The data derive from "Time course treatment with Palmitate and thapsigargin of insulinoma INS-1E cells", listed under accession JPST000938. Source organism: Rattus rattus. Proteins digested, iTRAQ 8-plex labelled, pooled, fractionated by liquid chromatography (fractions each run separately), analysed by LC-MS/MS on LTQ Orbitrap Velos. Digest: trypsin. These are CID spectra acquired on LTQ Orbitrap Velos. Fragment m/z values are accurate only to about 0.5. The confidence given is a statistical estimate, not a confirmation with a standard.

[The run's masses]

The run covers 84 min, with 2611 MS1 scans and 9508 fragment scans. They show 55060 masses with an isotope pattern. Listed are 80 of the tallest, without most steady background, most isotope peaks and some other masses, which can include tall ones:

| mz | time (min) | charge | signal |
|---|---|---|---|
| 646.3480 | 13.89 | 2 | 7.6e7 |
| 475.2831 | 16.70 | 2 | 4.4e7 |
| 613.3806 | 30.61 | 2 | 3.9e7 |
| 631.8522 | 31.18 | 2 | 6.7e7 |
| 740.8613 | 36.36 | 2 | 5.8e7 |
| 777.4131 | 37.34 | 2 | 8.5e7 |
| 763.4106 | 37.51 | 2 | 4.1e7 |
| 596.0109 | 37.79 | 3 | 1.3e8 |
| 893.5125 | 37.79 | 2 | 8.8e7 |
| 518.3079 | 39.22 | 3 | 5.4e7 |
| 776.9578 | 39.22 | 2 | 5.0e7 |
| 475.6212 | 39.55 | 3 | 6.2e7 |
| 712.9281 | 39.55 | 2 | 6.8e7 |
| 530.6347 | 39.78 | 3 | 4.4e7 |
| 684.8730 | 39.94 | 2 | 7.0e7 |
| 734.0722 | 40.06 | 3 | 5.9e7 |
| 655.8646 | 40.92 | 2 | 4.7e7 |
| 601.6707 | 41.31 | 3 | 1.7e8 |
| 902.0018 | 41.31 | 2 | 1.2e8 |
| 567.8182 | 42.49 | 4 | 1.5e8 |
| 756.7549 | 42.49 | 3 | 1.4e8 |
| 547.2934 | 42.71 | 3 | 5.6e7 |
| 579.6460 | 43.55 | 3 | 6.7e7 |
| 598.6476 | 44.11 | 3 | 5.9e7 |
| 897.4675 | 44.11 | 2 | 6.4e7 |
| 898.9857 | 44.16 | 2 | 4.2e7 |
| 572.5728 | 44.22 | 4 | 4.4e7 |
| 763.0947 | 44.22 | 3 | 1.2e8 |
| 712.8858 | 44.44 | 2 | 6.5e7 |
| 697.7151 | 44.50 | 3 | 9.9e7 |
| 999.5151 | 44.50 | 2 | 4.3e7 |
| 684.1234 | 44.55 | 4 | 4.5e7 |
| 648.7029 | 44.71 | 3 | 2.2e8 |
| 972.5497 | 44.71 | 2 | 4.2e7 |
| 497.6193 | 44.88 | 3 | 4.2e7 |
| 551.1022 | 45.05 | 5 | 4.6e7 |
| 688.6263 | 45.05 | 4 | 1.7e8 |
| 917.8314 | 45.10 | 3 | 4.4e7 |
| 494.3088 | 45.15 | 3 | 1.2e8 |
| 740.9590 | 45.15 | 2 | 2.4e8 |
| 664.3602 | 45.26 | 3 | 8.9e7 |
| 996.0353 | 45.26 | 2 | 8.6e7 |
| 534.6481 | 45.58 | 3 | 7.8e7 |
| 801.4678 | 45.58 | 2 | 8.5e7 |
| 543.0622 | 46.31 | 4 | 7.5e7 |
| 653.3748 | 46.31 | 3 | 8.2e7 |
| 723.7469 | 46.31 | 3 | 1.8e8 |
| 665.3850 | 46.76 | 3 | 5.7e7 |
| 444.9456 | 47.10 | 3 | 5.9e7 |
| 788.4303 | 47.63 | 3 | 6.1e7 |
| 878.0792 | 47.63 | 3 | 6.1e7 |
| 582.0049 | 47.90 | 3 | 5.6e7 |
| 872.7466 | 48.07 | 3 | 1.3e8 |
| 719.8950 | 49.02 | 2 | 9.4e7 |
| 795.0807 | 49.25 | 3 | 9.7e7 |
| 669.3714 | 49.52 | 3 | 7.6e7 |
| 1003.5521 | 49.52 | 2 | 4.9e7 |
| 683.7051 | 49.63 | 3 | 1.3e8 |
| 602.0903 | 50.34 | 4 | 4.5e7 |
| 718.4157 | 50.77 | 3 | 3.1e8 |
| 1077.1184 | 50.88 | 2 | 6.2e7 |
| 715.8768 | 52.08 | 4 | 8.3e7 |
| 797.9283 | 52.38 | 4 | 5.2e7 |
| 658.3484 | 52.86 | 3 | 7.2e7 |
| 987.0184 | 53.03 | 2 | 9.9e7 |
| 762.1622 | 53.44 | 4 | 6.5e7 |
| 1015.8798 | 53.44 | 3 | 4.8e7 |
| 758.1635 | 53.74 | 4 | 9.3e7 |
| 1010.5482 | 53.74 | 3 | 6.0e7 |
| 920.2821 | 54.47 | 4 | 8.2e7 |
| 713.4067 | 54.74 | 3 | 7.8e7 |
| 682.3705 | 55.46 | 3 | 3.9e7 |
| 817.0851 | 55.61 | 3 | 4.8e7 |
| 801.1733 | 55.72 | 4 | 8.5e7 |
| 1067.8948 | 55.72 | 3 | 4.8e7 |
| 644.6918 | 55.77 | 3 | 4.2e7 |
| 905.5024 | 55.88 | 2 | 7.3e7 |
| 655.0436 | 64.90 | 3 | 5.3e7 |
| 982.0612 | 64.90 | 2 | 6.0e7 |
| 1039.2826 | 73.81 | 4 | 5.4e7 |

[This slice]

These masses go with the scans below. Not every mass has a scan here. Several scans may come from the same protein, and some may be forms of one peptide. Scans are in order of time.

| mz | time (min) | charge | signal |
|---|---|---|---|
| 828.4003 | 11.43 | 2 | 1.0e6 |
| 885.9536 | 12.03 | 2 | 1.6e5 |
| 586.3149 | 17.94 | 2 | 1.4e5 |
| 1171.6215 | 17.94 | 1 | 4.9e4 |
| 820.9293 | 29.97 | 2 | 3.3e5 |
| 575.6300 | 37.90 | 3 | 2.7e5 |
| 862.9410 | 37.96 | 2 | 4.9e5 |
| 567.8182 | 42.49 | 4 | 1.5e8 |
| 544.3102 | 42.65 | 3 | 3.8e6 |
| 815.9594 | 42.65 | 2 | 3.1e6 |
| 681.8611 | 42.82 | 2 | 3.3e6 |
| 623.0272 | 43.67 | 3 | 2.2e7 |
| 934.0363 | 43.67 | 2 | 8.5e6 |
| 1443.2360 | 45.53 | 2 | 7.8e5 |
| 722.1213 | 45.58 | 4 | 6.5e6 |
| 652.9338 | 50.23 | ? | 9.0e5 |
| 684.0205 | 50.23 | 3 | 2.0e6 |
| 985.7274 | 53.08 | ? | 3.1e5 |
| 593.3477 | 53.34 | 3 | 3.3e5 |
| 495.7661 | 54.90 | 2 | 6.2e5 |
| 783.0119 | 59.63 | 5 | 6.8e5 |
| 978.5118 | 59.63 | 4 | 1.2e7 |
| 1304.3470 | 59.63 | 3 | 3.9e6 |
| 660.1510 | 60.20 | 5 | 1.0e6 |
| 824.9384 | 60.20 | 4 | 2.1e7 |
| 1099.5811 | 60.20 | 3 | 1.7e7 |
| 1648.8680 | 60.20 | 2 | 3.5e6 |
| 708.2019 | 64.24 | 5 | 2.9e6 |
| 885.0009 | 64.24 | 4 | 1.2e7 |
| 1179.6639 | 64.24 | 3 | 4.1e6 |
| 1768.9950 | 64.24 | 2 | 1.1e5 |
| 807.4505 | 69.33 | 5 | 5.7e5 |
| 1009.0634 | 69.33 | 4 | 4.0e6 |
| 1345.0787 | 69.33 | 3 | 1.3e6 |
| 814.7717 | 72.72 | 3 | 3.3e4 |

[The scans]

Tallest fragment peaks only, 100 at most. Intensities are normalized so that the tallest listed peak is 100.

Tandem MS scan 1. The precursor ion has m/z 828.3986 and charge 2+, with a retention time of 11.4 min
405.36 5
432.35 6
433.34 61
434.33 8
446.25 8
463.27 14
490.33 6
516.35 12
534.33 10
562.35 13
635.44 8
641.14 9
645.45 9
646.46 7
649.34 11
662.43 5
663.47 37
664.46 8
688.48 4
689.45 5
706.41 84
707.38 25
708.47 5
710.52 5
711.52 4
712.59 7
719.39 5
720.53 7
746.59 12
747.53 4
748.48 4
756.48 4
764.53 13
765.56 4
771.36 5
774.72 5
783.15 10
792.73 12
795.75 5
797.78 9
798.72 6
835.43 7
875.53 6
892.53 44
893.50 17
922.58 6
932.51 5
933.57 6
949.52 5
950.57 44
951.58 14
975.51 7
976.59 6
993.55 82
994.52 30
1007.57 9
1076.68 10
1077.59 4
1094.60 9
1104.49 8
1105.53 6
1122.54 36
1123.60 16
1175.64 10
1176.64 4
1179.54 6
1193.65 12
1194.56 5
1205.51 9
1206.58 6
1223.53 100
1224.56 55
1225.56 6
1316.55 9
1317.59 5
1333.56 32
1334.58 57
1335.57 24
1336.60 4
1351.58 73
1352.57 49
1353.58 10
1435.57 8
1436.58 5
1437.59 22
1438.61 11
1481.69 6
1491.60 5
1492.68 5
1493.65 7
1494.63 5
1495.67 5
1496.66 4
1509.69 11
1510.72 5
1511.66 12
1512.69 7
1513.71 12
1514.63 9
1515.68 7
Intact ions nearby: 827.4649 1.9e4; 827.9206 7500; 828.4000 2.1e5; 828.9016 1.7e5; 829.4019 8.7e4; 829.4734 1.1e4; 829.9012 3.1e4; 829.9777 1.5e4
Peptide candidates:
- [+304.2054]-QTETGEGSVC[+57.0215]QR [0.99]
Source protein: MAP kinase-activating death domain protein (Madd, O08873, Rattus norvegicus)
Fragment matches: 463.27 is y3, 562.35 is y4, 649.34 is y5, 706.41 is y6, 835.43 is y7, 892.53 is y8, 993.55 is y9, 1122.54 is y10, 1223.53 is y11, 433.34 is b1, 534.33 is b2, 663.47 is b3, 764.53 is b4, 950.57 is b6, 1007.57 is b7, 1094.60 is b8, 1193.65 is b9, 1481.69 is b11, 446.25 is y3-NH3, 688.48 is y6-H2O, 689.45 is y6-NH3, 875.53 is y8-NH3, 975.51 is y9-H2O, 1104.49 is y10-H2O, 1205.51 is y11-H2O, 516.35 is b2-H2O, 645.45 is b3-H2O, 746.59 is b4-H2O, 932.51 is b6-H2O, 933.57 is b6-NH3, 1076.68 is b8-H2O, 1175.64 is b9-H2O, 405.36 is a1, 635.44 is a3, 922.58 is a6, 434.33 is b1 M+1, 664.46 is b3 M+1, 707.38 is y6 M+1, 765.56 is b4 M+1, 893.50 is y8 M+1, 951.58 is b6 M+1, 994.52 is y9 M+1, 1123.60 is y10 M+1, 1194.56 is b9 M+1, 1224.56 is y11 M+1

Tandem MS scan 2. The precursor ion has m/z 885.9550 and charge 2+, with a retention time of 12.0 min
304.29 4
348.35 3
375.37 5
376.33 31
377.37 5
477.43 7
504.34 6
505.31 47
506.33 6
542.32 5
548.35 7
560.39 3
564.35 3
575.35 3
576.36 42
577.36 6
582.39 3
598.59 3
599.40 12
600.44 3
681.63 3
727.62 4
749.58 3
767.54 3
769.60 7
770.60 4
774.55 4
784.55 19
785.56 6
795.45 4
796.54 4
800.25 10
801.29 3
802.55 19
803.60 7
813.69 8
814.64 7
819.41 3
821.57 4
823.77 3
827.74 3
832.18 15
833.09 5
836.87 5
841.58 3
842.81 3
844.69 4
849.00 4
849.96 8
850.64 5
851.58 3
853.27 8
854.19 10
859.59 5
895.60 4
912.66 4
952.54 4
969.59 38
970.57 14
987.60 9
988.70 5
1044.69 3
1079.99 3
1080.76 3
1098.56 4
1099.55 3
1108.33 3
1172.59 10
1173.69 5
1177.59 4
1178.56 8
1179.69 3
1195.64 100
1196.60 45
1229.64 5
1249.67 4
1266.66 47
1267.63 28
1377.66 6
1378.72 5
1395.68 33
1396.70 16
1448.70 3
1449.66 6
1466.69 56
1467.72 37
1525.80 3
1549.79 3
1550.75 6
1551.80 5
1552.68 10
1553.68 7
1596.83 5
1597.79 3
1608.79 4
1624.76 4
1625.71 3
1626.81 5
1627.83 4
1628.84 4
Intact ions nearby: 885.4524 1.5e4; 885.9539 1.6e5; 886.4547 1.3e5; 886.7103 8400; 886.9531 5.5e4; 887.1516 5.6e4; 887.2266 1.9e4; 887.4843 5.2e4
Peptide candidates:
- [+304.2054]-AEAPEGQGQGPQAAR [0.99]
Source protein: Protein phosphatase 1 regulatory subunit (Ppp1r12c, A0A0G2K4R1, Rattus norvegicus)
Fragment matches: 542.32 is y5, 599.40 is y6, 969.59 is y10, 1098.56 is y11, 1195.64 is y12, 1266.66 is y13, 1395.68 is y14, 376.33 is b1, 505.31 is b2, 576.36 is b3, 802.55 is b5, 859.59 is b6, 987.60 is b7, 1044.69 is b8, 1172.59 is b9, 1229.64 is b10, 1525.80 is b13, 1596.83 is b14, 582.39 is y6-NH3, 952.54 is y10-NH3, 1177.59 is y12-H2O, 1249.67 is y13-NH3, 1377.66 is y14-H2O, 841.58 is b6-H2O, 348.35 is a1, 477.43 is a2, 548.35 is a3, 774.55 is a5, 784.55 is y8 or b5-H2O, 377.37 is b1 M+1, 506.33 is b2 M+1, 577.36 is b3 M+1, 600.44 is y6 M+1, 803.60 is b5 M+1, 988.70 is b7 M+1, 1099.55 is y11 M+1, 1173.69 is b9 M+1, 1196.60 is y12 M+1, 1267.63 is y13 M+1, 1396.70 is y14 M+1, 1597.79 is b14 M+1

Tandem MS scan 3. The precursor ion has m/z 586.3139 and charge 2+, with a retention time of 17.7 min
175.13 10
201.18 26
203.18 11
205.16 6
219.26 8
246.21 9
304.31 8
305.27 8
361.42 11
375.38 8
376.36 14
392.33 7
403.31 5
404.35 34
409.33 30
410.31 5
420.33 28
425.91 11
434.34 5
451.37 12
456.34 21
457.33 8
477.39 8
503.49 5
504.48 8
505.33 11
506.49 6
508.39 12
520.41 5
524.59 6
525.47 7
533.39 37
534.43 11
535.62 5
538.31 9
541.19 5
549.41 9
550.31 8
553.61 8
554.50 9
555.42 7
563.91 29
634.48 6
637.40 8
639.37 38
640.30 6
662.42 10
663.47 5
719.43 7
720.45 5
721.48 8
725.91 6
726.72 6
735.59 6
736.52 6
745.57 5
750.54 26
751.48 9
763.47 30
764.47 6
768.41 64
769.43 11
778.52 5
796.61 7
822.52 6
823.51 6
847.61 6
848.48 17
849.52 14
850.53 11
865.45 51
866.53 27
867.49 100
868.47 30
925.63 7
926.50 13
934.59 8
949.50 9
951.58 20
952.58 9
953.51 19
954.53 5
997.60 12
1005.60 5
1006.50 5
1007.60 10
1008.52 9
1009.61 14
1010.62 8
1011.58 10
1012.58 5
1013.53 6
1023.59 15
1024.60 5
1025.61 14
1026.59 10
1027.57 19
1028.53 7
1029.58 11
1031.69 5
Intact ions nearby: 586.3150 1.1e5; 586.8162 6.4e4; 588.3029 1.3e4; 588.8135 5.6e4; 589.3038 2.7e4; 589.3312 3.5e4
Peptide candidates:
- [+304.2054]-VETEYAR [0.99]
Source protein: TEA domain transcription factor 3 (Tead3, A0ABK0M1I4, Rattus norvegicus)
Fragment matches: 175.13 is y1, 246.21 is y2, 409.33 is y3, 538.31 is y4, 639.37 is y5, 768.41 is y6, 404.35 is b1, 533.39 is b2, 634.48 is b3, 763.47 is b4, 926.50 is b5, 997.60 is b6, 392.33 is y3-NH3, 376.36 is a1, 505.33 is a2, 410.31 is y3 M+1, 534.43 is b2 M+1, 640.30 is y5 M+1, 764.47 is b4 M+1, 769.43 is y6 M+1

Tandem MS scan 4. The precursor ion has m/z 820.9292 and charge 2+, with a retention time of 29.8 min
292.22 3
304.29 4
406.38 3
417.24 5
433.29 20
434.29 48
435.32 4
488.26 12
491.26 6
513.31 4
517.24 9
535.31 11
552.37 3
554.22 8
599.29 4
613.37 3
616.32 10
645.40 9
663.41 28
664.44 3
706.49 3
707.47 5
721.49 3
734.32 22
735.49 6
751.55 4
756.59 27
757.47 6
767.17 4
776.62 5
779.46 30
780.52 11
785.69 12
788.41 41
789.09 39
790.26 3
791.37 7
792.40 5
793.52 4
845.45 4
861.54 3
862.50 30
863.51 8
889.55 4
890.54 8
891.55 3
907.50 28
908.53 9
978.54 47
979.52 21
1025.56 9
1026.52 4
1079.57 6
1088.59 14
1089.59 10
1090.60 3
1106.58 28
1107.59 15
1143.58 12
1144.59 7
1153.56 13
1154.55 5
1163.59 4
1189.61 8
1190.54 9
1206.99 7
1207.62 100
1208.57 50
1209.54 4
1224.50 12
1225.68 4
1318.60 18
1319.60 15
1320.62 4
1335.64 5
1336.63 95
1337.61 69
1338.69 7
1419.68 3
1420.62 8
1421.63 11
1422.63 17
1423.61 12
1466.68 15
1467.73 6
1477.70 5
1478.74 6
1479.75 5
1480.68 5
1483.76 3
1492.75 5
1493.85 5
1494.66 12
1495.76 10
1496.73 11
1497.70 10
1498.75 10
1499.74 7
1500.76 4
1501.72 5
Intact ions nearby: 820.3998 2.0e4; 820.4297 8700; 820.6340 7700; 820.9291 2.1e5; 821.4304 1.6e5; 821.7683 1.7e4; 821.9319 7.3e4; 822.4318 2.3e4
Peptide candidates:
- [+304.2054]-ETQAQYQALER [0.99]
Source protein: Neurabin-2 (Ppp1r9b, O35274, Rattus norvegicus)
Fragment matches: 304.29 is y2, 417.24 is y3, 488.26 is y4, 616.32 is y5, 779.46 is y6, 907.50 is y7, 978.54 is y8, 1106.58 is y9, 1207.62 is y10, 434.29 is b1, 535.31 is b2, 663.41 is b3, 734.32 is b4, 862.50 is b5, 1025.56 is b6, 1153.56 is b7, 1224.50 is b8, 1466.68 is b10, 599.29 is y5-NH3, 889.55 is y7-H2O, 890.54 is y7-NH3, 1088.59 is y9-H2O, 1189.61 is y10-H2O, 1190.54 is y10-NH3, 517.24 is b2-H2O, 645.40 is b3-H2O, 845.45 is b5-NH3, 406.38 is a1, 706.49 is a4, 435.32 is b1 M+1, 664.44 is b3 M+1, 735.49 is b4 M+1, 780.52 is y6 M+1, 863.51 is b5 M+1, 891.55 is y7-NH3 M+1, 908.53 is y7 M+1, 979.52 is y8 M+1, 1026.52 is b6 M+1, 1107.59 is y9 M+1, 1154.55 is b7 M+1, 1208.57 is y10 M+1, 1225.68 is b8 M+1, 1467.73 is b10 M+1

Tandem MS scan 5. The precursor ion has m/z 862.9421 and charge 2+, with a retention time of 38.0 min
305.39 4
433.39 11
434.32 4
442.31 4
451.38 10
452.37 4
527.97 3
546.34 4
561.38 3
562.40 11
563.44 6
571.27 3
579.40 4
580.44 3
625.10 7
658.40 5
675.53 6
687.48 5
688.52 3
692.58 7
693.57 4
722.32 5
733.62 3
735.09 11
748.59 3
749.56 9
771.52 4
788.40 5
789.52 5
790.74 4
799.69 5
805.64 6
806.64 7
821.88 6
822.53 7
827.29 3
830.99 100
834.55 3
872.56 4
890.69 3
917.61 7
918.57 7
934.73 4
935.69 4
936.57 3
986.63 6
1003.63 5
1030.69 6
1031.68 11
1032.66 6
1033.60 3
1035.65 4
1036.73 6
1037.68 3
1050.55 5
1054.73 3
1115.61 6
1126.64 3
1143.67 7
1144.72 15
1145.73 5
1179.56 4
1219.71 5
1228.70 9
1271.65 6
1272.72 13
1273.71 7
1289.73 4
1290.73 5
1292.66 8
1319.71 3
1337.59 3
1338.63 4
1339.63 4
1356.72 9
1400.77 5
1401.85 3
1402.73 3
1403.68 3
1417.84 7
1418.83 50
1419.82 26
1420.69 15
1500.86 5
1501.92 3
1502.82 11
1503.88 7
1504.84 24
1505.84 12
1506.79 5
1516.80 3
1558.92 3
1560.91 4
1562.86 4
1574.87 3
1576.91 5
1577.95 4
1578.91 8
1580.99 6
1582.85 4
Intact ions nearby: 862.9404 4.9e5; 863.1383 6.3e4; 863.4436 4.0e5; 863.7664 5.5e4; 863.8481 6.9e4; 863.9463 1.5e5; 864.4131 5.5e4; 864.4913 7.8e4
Peptide candidates:
- [+304.2054]-QLENTISEM[+15.9949]SPR [0.90]
Source protein: Enhancer trap locus 4 (Etl4, A0A8I6GEH8, Rattus norvegicus)
Fragment matches: 722.32 is y6, 1050.55 is y9, 1179.56 is y10, 1292.66 is y11, 433.39 is b1, 546.34 is b2, 675.53 is b3, 789.52 is b4, 890.69 is b5, 1003.63 is b6, 1219.71 is b8, 658.40 is b3-NH3, 771.52 is b4-H2O, 872.56 is b5-H2O, 986.63 is b6-NH3, 434.32 is b1 M+1

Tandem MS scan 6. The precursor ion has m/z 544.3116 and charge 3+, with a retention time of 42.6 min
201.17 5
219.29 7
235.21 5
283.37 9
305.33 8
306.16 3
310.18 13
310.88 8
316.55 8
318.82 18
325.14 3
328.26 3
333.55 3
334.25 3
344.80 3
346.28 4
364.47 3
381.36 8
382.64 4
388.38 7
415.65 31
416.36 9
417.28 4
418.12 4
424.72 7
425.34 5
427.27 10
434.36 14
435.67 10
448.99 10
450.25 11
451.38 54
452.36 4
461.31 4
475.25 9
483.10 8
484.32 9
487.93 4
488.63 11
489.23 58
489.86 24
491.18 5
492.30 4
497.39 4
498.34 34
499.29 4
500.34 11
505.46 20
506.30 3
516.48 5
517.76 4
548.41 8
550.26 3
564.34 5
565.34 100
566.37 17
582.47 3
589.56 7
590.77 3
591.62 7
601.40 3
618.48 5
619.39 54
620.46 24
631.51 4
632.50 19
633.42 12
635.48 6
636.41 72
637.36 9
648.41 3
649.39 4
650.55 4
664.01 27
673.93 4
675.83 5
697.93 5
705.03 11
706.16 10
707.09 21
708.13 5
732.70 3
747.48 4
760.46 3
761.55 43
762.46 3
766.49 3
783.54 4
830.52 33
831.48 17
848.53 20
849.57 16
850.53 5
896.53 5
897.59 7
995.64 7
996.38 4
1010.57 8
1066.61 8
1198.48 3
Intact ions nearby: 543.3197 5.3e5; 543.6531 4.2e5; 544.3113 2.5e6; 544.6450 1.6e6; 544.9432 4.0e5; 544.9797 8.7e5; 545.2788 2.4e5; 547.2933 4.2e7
Peptide candidates:
- [+304.2054]-EVVESFANK[+304.2054] [0.99]
Source protein: E3 SUMO-protein ligase RanBP2 (Ranbp2, A0A8I5YC36, Rattus norvegicus)
Fragment matches: 451.38 is y1, 565.34 is y2, 283.37 is y2²⁺, 636.41 is y3, 318.82 is y3²⁺, 783.54 is y4, 435.67 is y5²⁺, 500.34 is y6²⁺, 434.36 is b1, 632.50 is b3, 761.55 is b4, 381.36 is b4²⁺, 848.53 is b5, 995.64 is b6, 498.34 is b6²⁺, 1066.61 is b7, 548.41 is y2-NH3, 618.48 is y3-H2O, 619.39 is y3-NH3, 830.52 is b5-H2O, 415.65 is b5-H2O²⁺, 489.23 is b6-H2O²⁺, 505.46 is a2, 452.36 is y1 M+1, 566.37 is y2 M+1, 620.46 is y3-NH3 M+1, 637.36 is y3 M+1, 762.46 is b4 M+1, 831.48 is b5-H2O M+1

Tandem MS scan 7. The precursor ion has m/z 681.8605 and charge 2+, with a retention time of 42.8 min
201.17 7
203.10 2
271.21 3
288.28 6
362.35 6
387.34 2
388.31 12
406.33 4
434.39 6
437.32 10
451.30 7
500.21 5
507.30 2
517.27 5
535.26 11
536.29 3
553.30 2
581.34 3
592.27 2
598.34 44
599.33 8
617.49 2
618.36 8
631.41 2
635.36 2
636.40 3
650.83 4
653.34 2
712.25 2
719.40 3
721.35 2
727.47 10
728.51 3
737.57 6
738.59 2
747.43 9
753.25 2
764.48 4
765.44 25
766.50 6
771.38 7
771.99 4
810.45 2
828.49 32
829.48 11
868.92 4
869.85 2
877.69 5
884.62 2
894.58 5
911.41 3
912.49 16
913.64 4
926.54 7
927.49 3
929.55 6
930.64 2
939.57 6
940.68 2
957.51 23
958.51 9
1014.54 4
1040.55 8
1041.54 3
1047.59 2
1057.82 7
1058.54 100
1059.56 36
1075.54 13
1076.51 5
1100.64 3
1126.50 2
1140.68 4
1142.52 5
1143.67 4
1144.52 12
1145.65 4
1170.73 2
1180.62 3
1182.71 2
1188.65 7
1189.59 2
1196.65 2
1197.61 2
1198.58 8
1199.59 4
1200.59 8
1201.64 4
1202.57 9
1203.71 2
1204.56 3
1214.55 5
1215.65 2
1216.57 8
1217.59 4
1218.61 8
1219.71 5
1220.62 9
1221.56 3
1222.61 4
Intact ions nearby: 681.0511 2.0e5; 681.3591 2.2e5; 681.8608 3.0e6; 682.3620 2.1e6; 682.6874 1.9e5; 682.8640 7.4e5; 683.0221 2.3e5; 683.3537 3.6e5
Peptide candidates:
- [+304.2054]-TETEFYLR [0.99]
Source protein: Beta-mannosidase (Manba, Q4FZV0, Rattus norvegicus)
Fragment matches: 288.28 is y2, 451.30 is y3, 598.34 is y4, 727.47 is y5, 828.49 is y6, 957.51 is y7, 406.33 is b1, 535.26 is b2, 636.40 is b3, 765.44 is b4, 912.49 is b5, 1075.54 is b6, 1188.65 is b7, 271.21 is y2-NH3, 581.34 is y4-NH3, 810.45 is y6-H2O, 939.57 is y7-H2O, 517.27 is b2-H2O, 618.36 is b3-H2O, 747.43 is b4-H2O, 894.58 is b5-H2O, 1058.54 is b6-NH3, 507.30 is a2, 1047.59 is a6, 536.29 is b2 M+1, 599.33 is y4 M+1, 728.51 is y5 M+1, 766.50 is b4 M+1, 829.48 is y6 M+1, 913.64 is b5 M+1, 940.68 is y7-H2O M+1, 958.51 is y7 M+1, 1059.56 is b6-NH3 M+1, 1076.51 is b6 M+1, 1189.59 is b7 M+1

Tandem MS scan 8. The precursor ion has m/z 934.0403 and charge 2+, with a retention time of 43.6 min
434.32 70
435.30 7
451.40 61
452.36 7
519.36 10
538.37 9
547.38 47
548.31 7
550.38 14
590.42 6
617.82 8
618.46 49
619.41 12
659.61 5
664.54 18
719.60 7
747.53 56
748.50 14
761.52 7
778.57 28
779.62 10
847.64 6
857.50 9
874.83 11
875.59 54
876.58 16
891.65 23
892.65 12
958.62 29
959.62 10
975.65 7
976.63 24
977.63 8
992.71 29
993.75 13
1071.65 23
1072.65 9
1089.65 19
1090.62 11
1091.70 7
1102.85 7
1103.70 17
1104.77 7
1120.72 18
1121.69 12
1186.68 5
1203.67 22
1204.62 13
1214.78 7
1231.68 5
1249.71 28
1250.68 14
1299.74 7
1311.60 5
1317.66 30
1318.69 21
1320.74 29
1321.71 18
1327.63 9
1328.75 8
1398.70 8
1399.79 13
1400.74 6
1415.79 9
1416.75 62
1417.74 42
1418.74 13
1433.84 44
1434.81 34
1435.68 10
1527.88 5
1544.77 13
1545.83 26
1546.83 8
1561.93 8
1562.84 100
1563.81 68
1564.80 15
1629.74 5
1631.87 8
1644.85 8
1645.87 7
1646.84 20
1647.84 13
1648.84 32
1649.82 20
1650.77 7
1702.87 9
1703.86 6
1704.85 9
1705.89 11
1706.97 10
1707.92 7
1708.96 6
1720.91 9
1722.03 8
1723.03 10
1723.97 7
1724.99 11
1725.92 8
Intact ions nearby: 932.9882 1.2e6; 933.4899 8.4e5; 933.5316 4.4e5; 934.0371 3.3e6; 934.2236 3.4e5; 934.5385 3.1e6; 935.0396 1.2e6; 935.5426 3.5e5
Peptide candidates:
- [+304.2054]-ELAEQTLNNVK[+304.2054] [0.99]
Source protein: ATP-dependent RNA helicase DDX1 (Ddx1, Q641Y8, Rattus norvegicus)
Fragment matches: 451.40 is y1, 550.38 is y2, 664.54 is y3, 778.57 is y4, 891.65 is y5, 992.71 is y6, 1120.72 is y7, 1249.71 is y8, 1320.74 is y9, 1433.84 is y10, 434.32 is b1, 547.38 is b2, 618.46 is b3, 747.53 is b4, 875.59 is b5, 976.63 is b6, 1089.65 is b7, 1203.67 is b8, 1317.66 is b9, 1416.75 is b10, 761.52 is y4-NH3, 975.65 is y6-NH3, 1102.85 is y7-H2O, 1103.70 is y7-NH3, 1231.68 is y8-H2O, 857.50 is b5-H2O, 958.62 is b6-H2O, 1071.65 is b7-H2O, 1186.68 is b8-NH3, 1299.74 is b9-H2O, 1398.70 is b10-H2O, 1399.79 is b10-NH3, 519.36 is a2, 590.42 is a3, 719.60 is a4, 847.64 is a5, 435.30 is b1 M+1, 452.36 is y1 M+1, 548.31 is b2 M+1, 619.41 is b3 M+1, 748.50 is b4 M+1, 779.62 is y4 M+1, 876.58 is b5 M+1, 892.65 is y5 M+1, 959.62 is b6-H2O M+1, 977.63 is b6 M+1, 993.75 is y6 M+1, 1090.62 is b7 M+1, 1104.77 is y7-NH3 M+1, 1121.69 is y7 M+1, 1204.62 is b8 M+1, 1250.68 is y8 M+1, 1318.69 is b9 M+1, 1321.71 is y9 M+1, 1400.74 is b10-NH3 M+1, 1417.74 is b10 M+1, 1434.81 is y10 M+1

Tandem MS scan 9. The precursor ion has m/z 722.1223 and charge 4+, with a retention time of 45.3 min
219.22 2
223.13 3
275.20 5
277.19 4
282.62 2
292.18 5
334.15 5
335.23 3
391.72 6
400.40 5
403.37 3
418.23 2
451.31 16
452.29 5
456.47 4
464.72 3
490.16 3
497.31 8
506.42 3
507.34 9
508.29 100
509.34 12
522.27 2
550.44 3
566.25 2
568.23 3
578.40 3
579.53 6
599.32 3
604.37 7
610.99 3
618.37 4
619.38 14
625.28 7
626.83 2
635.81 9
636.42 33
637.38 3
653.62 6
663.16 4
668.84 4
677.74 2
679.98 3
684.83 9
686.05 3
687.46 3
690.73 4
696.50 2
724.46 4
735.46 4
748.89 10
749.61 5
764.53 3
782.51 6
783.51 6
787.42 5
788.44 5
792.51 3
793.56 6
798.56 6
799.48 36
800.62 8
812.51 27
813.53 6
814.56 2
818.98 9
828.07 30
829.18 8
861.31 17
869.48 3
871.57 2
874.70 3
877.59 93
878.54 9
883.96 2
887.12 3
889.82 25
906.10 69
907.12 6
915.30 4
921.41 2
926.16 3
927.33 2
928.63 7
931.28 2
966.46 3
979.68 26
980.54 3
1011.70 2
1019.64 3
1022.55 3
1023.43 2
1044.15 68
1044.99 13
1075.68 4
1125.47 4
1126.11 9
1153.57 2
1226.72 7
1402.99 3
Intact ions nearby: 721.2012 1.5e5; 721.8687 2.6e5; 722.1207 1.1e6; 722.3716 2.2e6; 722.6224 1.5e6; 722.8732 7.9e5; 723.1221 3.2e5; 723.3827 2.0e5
Peptide candidates:
- [+304.2054]-FGVQM[+15.9949]DRVDQSAVGFEYQGK[+304.2054] [0.99]
Source protein: Src substrate cortactin (Cttn, Q66HL2, Rattus norvegicus)
Fragment matches: 451.31 is y1, 508.29 is y2, 636.42 is y3, 799.48 is y4, 928.63 is y5, 684.83 is b9²⁺, 748.89 is b10²⁺, 792.51 is b11²⁺, 828.07 is b12²⁺, 877.59 is b13²⁺, 906.10 is b14²⁺, 979.68 is b15²⁺, 1044.15 is b16²⁺, 619.38 is y3-NH3, 818.98 is b12-H2O²⁺, 637.38 is y3 M+1, 800.62 is y4 M+1

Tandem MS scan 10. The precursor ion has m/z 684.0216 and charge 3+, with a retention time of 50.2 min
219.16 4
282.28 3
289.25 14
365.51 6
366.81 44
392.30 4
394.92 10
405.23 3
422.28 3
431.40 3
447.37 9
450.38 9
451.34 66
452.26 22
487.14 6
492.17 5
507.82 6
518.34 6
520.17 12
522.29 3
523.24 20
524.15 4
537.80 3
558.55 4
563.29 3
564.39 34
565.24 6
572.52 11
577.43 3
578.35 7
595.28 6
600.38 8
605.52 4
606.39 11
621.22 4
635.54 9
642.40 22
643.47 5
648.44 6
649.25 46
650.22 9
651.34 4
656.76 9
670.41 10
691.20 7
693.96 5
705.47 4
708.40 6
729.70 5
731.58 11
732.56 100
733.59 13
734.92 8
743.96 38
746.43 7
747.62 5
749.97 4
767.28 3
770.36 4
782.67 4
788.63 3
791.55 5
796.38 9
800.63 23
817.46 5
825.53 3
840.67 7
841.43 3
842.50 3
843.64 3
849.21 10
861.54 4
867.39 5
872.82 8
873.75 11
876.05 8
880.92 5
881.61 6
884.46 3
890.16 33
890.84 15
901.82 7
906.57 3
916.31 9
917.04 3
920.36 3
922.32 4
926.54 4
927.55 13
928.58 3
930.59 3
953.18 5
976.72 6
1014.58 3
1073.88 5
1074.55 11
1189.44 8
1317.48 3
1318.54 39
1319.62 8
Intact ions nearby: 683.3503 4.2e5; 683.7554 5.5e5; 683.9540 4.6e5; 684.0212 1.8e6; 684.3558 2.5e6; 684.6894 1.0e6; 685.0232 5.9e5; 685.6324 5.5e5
Peptide candidates:
- [+304.2054]-M[+15.9949]AFPC[+57.0215]FDEPALK[+304.2054] [0.99]
Source protein: Endoplasmic reticulum aminopeptidase 1 (Erap1, Q9JJ22, Rattus norvegicus)
Fragment matches: 451.34 is y1, 564.39 is y2, 635.54 is y3, 732.56 is y4, 366.81 is y4²⁺, 861.54 is y5, 976.72 is y6, 523.24 is b2, 670.41 is b3, 927.55 is b5, 1074.55 is b6, 537.80 is b6²⁺, 595.28 is b7²⁺, 1318.54 is b8, 743.96 is b10²⁺, 800.63 is b11²⁺, 734.92 is b10-H2O²⁺, 642.40 is a3 or y8²⁺, 524.15 is b2 M+1, 565.24 is y2 M+1, 733.59 is y4 M+1, 928.58 is b5 M+1, 1319.62 is b8 M+1

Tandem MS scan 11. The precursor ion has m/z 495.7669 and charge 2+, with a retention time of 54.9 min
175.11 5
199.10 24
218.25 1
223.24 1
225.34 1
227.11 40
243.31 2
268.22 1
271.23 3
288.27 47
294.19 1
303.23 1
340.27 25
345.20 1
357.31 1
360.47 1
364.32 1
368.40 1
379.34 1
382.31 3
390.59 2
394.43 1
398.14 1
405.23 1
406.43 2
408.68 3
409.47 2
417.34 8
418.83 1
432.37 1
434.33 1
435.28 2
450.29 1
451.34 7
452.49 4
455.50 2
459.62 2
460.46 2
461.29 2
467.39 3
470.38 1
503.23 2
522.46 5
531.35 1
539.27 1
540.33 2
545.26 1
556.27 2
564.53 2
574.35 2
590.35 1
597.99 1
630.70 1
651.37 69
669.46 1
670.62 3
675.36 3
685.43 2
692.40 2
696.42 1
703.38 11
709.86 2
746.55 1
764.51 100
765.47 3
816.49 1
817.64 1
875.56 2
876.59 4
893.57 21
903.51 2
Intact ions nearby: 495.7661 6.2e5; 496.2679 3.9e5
Peptide candidates: unknown

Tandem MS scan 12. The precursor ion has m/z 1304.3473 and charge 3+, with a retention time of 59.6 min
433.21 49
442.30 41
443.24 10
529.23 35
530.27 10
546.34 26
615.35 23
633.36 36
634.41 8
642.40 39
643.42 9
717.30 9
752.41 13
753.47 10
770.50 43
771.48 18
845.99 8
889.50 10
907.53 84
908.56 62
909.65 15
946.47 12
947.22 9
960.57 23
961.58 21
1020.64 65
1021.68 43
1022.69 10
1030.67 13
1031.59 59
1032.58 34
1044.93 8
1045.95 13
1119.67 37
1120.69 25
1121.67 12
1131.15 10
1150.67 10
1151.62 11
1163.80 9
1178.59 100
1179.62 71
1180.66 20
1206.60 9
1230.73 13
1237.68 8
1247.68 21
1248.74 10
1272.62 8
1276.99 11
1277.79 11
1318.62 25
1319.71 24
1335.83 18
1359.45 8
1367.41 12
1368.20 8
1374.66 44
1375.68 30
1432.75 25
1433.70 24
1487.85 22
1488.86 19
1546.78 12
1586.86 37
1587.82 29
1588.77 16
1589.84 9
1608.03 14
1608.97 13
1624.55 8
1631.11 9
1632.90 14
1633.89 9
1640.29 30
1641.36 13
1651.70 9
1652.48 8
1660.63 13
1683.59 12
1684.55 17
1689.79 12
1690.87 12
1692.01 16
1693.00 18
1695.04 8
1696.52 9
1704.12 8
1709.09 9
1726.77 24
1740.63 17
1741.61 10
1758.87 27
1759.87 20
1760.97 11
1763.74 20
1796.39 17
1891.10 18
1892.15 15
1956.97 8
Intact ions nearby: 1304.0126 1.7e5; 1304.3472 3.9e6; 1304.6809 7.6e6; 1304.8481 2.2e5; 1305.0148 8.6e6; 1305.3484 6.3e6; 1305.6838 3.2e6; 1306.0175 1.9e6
Peptide candidates:
- [+304.2054]-QLSPTEAFPVLVGDM[+15.9949]DNSGSLNAQVIHQLSPGLR [0.99]
Source protein: Mitochondrial import receptor subunit TOM40 homolog (Tomm40, Q75Q40, Rattus norvegicus)
Fragment matches: 442.30 is y4, 529.23 is y5, 642.40 is y6, 770.50 is y7, 907.53 is y8, 1020.64 is y9, 1119.67 is y10, 1247.68 is y11, 1432.75 is y13, 1632.90 is y15, 1689.79 is y16, 1891.10 is y18, 946.47 is y18²⁺, 1367.41 is y26²⁺, 1640.29 is y31²⁺, 433.21 is b1, 546.34 is b2, 633.36 is b3, 960.57 is b6, 1031.59 is b7, 1178.59 is b8, 1374.66 is b10, 1487.85 is b11, 1586.86 is b12, 1758.87 is b14, 1692.01 is b29²⁺, 752.41 is y7-H2O, 615.35 is b3-H2O, 1131.15 is b19-H2O²⁺, 1318.62 is y25²⁺ or y12, 443.24 is y4 M+1, 530.27 is y5 M+1, 634.41 is b3 M+1, 643.42 is y6 M+1, 771.48 is y7 M+1, 908.56 is y8 M+1, 1021.68 is y9 M+1, 1032.58 is b7 M+1, 1120.69 is y10 M+1, 1179.62 is b8 M+1, 1248.74 is y11 M+1, 1375.68 is b10 M+1, 1433.70 is y13 M+1, 1488.86 is b11 M+1, 1587.82 is b12 M+1, 1633.89 is y15 M+1, 1690.87 is y16 M+1, 1759.87 is b14 M+1, 1892.15 is y18 M+1

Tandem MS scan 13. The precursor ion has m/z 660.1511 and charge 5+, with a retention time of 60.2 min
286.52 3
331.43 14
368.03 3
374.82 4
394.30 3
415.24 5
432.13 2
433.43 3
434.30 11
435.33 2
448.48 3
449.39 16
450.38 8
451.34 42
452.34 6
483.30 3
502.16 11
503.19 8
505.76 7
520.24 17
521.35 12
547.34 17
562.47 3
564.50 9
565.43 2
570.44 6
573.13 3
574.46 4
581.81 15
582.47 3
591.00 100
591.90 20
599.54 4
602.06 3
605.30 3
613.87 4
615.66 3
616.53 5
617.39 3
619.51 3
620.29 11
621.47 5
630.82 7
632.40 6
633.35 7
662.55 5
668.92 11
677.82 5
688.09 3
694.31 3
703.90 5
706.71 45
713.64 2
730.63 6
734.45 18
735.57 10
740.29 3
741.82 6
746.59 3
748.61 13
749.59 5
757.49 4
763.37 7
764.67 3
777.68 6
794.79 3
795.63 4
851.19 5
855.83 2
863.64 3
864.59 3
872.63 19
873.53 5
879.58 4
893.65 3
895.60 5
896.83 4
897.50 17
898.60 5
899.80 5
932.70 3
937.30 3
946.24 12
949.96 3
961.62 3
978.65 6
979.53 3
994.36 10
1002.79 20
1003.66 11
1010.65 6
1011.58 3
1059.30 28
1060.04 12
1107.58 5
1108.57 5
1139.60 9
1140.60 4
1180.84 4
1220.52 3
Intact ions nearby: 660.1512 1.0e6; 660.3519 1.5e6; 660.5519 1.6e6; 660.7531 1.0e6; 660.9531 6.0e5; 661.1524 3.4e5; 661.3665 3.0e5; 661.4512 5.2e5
Peptide candidates:
- [+304.2054]-ESVNYLESQQNM[+15.9949]FLIPTSFSPLK[+304.2054] [0.99]
Source protein: Nipsnap homolog 3A (C. elegans) (Nipsnap3b, A0A8I6G695, Rattus norvegicus)
Fragment matches: 451.34 is y1, 564.50 is y2, 331.43 is y3²⁺, 748.61 is y4, 895.60 is y5, 591.00 is y8²⁺, 434.30 is b1, 620.29 is b3, 734.45 is b4, 897.50 is b5, 449.39 is b5²⁺, 1010.65 is b6, 1139.60 is b7, 872.63 is b12²⁺, 946.24 is b13²⁺, 1002.79 is b14²⁺, 1059.30 is b15²⁺, 547.34 is y2-NH3, 435.33 is b1 M+1, 452.34 is y1 M+1, 565.43 is y2 M+1, 621.47 is b3 M+1, 735.57 is b4 M+1, 749.59 is y4 M+1, 898.60 is b5 M+1, 1011.58 is b6 M+1, 1140.60 is b7 M+1

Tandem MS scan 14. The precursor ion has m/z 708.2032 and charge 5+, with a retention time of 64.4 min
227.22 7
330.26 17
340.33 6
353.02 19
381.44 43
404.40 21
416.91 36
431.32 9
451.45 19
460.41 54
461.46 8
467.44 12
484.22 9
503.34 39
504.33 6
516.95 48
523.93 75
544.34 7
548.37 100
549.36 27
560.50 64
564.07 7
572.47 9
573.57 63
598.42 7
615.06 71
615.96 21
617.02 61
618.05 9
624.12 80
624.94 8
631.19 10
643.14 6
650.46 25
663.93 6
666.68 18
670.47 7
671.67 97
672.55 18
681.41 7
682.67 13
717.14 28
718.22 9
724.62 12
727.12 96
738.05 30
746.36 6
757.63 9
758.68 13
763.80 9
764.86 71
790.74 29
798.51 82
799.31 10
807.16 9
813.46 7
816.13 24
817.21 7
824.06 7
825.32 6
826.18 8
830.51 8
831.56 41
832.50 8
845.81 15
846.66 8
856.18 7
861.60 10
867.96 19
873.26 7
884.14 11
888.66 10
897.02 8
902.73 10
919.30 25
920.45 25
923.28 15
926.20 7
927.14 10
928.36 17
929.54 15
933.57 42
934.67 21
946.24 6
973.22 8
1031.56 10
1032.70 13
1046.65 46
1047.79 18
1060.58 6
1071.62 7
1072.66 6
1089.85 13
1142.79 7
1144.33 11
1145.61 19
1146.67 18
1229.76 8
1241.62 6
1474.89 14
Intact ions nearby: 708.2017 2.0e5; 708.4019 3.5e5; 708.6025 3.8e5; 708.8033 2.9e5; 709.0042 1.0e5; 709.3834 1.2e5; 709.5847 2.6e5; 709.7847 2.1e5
Peptide candidates:
- [+304.2054]-VVFGPELVTLDPEEQFTVLSLSAGRPK[+304.2054] [0.99]
Source protein: Major vault protein (Mvp, Q62667, Rattus norvegicus)
Fragment matches: 451.45 is y1, 548.37 is y2, 353.02 is y3²⁺, 381.44 is y4²⁺, 416.91 is y5²⁺, 460.41 is y6²⁺, 1032.70 is y7, 516.95 is y7²⁺, 560.50 is y8²⁺, 617.02 is y9²⁺, 666.68 is y10²⁺, 717.14 is y11²⁺, 790.74 is y12²⁺, 919.30 is y14²⁺, 1089.85 is y17²⁺, 727.12 is y17³⁺, 764.86 is y18³⁺, 798.51 is y19³⁺, 831.56 is y20³⁺, 404.40 is b1, 503.34 is b2, 650.46 is b3, 933.57 is b6, 467.44 is b6²⁺, 1046.65 is b7, 523.93 is b7²⁺, 1145.61 is b8, 1474.89 is b11, 738.05 is b11²⁺, 1144.33 is b18-H2O²⁺, 504.33 is b2 M+1, 549.36 is y2 M+1, 934.67 is b6 M+1, 1047.79 is b7 M+1

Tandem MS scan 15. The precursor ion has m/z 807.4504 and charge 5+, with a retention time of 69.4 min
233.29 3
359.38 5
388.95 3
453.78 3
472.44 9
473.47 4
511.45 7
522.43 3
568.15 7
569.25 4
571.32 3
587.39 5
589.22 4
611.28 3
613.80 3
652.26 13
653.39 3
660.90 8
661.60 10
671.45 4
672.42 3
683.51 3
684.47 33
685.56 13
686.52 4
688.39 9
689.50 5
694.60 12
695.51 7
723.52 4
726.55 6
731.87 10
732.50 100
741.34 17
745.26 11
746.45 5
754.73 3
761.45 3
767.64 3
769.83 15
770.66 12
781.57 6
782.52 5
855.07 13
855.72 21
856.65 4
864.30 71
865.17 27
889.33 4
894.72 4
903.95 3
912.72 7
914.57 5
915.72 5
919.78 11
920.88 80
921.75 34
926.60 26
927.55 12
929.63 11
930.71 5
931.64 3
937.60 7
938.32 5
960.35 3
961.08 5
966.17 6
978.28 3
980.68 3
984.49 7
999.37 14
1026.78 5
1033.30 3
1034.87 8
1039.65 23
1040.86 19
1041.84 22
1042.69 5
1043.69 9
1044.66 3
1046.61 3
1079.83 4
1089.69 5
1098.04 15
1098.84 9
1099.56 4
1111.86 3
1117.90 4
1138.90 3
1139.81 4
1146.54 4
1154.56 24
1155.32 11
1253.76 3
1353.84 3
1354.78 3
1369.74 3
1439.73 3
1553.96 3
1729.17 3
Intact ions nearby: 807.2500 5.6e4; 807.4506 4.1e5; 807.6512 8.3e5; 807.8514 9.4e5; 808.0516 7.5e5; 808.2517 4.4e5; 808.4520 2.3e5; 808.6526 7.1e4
Peptide candidates:
- [+304.2054]-K[+304.2054]GQVLSVC[+57.0215]VEEENIIPYITNVLQNPDLALR [0.99]
Source protein: Clathrin heavy chain 1 (Cltc, P11442, Rattus norvegicus)
Fragment matches: 359.38 is y3, 472.44 is y4, 587.39 is y5, 684.47 is y6, 926.60 is y8, 1039.65 is y9, 1138.90 is y10, 1353.84 is y12, 864.30 is y15²⁺, 920.88 is y16²⁺, 660.90 is b7²⁺, 741.34 is b8²⁺, 919.78 is b11²⁺, 1098.04 is b14²⁺, 894.72 is a3, 855.07 is b10²⁺ or y15-H2O²⁺, 1154.56 is b15²⁺ or y20-H2O²⁺, 685.56 is y6 M+1, 927.55 is y8 M+1, 1354.78 is y12 M+1

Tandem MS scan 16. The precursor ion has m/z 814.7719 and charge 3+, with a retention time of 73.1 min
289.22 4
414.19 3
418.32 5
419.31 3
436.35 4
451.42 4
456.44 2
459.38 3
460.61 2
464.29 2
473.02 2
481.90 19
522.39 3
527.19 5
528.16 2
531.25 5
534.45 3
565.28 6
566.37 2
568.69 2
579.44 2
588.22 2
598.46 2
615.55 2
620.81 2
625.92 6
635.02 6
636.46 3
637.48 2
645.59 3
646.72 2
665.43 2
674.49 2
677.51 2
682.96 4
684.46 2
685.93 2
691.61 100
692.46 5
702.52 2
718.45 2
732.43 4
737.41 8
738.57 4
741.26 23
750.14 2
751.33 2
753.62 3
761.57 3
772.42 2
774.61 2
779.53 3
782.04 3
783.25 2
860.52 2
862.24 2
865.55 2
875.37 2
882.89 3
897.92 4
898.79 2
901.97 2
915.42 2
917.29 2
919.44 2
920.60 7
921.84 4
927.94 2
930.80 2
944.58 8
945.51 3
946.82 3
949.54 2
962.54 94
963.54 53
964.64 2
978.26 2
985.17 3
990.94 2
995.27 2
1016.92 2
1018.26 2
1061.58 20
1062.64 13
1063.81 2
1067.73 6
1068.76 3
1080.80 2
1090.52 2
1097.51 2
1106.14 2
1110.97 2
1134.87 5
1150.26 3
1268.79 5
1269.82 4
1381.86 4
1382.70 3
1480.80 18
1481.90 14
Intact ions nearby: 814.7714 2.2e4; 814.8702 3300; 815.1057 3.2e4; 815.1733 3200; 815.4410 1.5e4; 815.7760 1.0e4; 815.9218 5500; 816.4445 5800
Peptide candidates:
- [+304.2054]-IIM[+15.9949]ELFSNIVPQTAENFR [0.99]
Source protein: E3 SUMO-protein ligase RanBP2 (Ranbp2, A0A8I5YC36, Rattus norvegicus)
Fragment matches: 436.35 is y3, 565.28 is y4, 737.41 is y6, 865.55 is y7, 962.54 is y8, 481.90 is y8²⁺, 1061.58 is y9, 418.32 is b1, 920.60 is b5, 1067.73 is b6, 1268.79 is b8, 1381.86 is b9, 691.61 is b9²⁺, 1480.80 is b10, 741.26 is b10²⁺, 944.58 is y8-H2O, 779.53 is a4, 566.37 is y4 M+1, 738.57 is y6 M+1, 963.54 is y8 M+1, 1062.64 is y9 M+1, 1068.76 is b6 M+1, 1269.82 is b8 M+1, 1382.70 is b9 M+1, 1481.90 is b10 M+1

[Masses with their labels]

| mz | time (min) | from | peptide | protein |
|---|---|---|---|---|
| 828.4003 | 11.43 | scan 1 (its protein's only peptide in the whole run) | [+304.2054]-QTETGEGSVC[+57.0215]QR | Madd (rests on one peptide) |
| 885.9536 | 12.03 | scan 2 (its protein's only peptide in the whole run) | [+304.2054]-AEAPEGQGQGPQAAR | Ppp1r12c (rests on one peptide) |
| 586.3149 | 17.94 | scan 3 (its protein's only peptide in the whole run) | [+304.2054]-VETEYAR | Tead3 (rests on one peptide) |
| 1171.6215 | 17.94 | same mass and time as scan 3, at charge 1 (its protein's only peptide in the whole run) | [+304.2054]-VETEYAR | Tead3 (rests on one peptide) |
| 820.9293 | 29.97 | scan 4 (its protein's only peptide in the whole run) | [+304.2054]-ETQAQYQALER | Ppp1r9b (rests on one peptide) |
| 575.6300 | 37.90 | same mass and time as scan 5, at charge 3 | [+304.2054]-QLENTISEM[+15.9949]SPR | Etl4 |
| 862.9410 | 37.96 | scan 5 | [+304.2054]-QLENTISEM[+15.9949]SPR | Etl4 |
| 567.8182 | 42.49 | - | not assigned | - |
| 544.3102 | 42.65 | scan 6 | [+304.2054]-EVVESFANK[+304.2054] | Ranbp2 |
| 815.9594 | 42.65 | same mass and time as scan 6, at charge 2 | [+304.2054]-EVVESFANK[+304.2054] | Ranbp2 |
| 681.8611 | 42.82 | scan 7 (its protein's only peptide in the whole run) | [+304.2054]-TETEFYLR | Manba (rests on one peptide) |
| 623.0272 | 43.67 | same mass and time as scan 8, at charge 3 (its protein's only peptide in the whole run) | [+304.2054]-ELAEQTLNNVK[+304.2054] | Ddx1 (rests on one peptide) |
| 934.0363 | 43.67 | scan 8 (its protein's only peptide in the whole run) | [+304.2054]-ELAEQTLNNVK[+304.2054] | Ddx1 (rests on one peptide) |
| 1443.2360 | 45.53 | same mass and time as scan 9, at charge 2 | [+304.2054]-FGVQM[+15.9949]DRVDQSAVGFEYQGK[+304.2054] | Cttn |
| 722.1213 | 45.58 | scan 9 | [+304.2054]-FGVQM[+15.9949]DRVDQSAVGFEYQGK[+304.2054] | Cttn |
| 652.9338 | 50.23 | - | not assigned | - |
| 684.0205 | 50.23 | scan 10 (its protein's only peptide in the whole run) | [+304.2054]-M[+15.9949]AFPC[+57.0215]FDEPALK[+304.2054] | Erap1 (rests on one peptide) |
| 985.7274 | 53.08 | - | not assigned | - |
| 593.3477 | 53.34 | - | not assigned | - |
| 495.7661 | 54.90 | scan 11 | not assigned | - |
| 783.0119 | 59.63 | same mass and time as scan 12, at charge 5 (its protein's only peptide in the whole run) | [+304.2054]-QLSPTEAFPVLVGDM[+15.9949]DNSGSLNAQVIHQLSPGLR | Tomm40 (rests on one peptide) |
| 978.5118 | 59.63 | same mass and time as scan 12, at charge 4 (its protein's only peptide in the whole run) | [+304.2054]-QLSPTEAFPVLVGDM[+15.9949]DNSGSLNAQVIHQLSPGLR | Tomm40 (rests on one peptide) |
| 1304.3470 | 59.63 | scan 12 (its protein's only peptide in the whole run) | [+304.2054]-QLSPTEAFPVLVGDM[+15.9949]DNSGSLNAQVIHQLSPGLR | Tomm40 (rests on one peptide) |
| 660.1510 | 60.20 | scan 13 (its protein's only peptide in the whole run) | [+304.2054]-ESVNYLESQQNM[+15.9949]FLIPTSFSPLK[+304.2054] | Nipsnap3b (rests on one peptide) |
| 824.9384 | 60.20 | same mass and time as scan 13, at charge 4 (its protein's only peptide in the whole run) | [+304.2054]-ESVNYLESQQNM[+15.9949]FLIPTSFSPLK[+304.2054] | Nipsnap3b (rests on one peptide) |
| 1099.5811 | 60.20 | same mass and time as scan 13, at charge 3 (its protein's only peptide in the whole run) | [+304.2054]-ESVNYLESQQNM[+15.9949]FLIPTSFSPLK[+304.2054] | Nipsnap3b (rests on one peptide) |
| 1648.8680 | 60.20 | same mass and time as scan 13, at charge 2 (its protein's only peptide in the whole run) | [+304.2054]-ESVNYLESQQNM[+15.9949]FLIPTSFSPLK[+304.2054] | Nipsnap3b (rests on one peptide) |
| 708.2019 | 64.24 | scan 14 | [+304.2054]-VVFGPELVTLDPEEQFTVLSLSAGRPK[+304.2054] | Mvp |
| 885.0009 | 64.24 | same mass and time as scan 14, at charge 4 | [+304.2054]-VVFGPELVTLDPEEQFTVLSLSAGRPK[+304.2054] | Mvp |
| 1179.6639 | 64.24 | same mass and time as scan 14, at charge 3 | [+304.2054]-VVFGPELVTLDPEEQFTVLSLSAGRPK[+304.2054] | Mvp |
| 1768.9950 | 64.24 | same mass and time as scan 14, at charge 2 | [+304.2054]-VVFGPELVTLDPEEQFTVLSLSAGRPK[+304.2054] | Mvp |
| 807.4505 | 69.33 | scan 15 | [+304.2054]-K[+304.2054]GQVLSVC[+57.0215]VEEENIIPYITNVLQNPDLALR | Cltc |
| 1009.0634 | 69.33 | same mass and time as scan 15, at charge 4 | [+304.2054]-K[+304.2054]GQVLSVC[+57.0215]VEEENIIPYITNVLQNPDLALR | Cltc |
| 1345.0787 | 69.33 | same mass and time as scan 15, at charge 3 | [+304.2054]-K[+304.2054]GQVLSVC[+57.0215]VEEENIIPYITNVLQNPDLALR | Cltc |
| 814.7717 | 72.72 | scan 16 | [+304.2054]-IIM[+15.9949]ELFSNIVPQTAENFR | Ranbp2 |

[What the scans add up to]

- Scans 6 and 16: 2 peptides of E3 SUMO-protein ligase RanBP2 (Ranbp2, A0A8I5YC36, Rattus norvegicus). These scans cover residues 371-379 and 2970-2987 of its 3114 residues.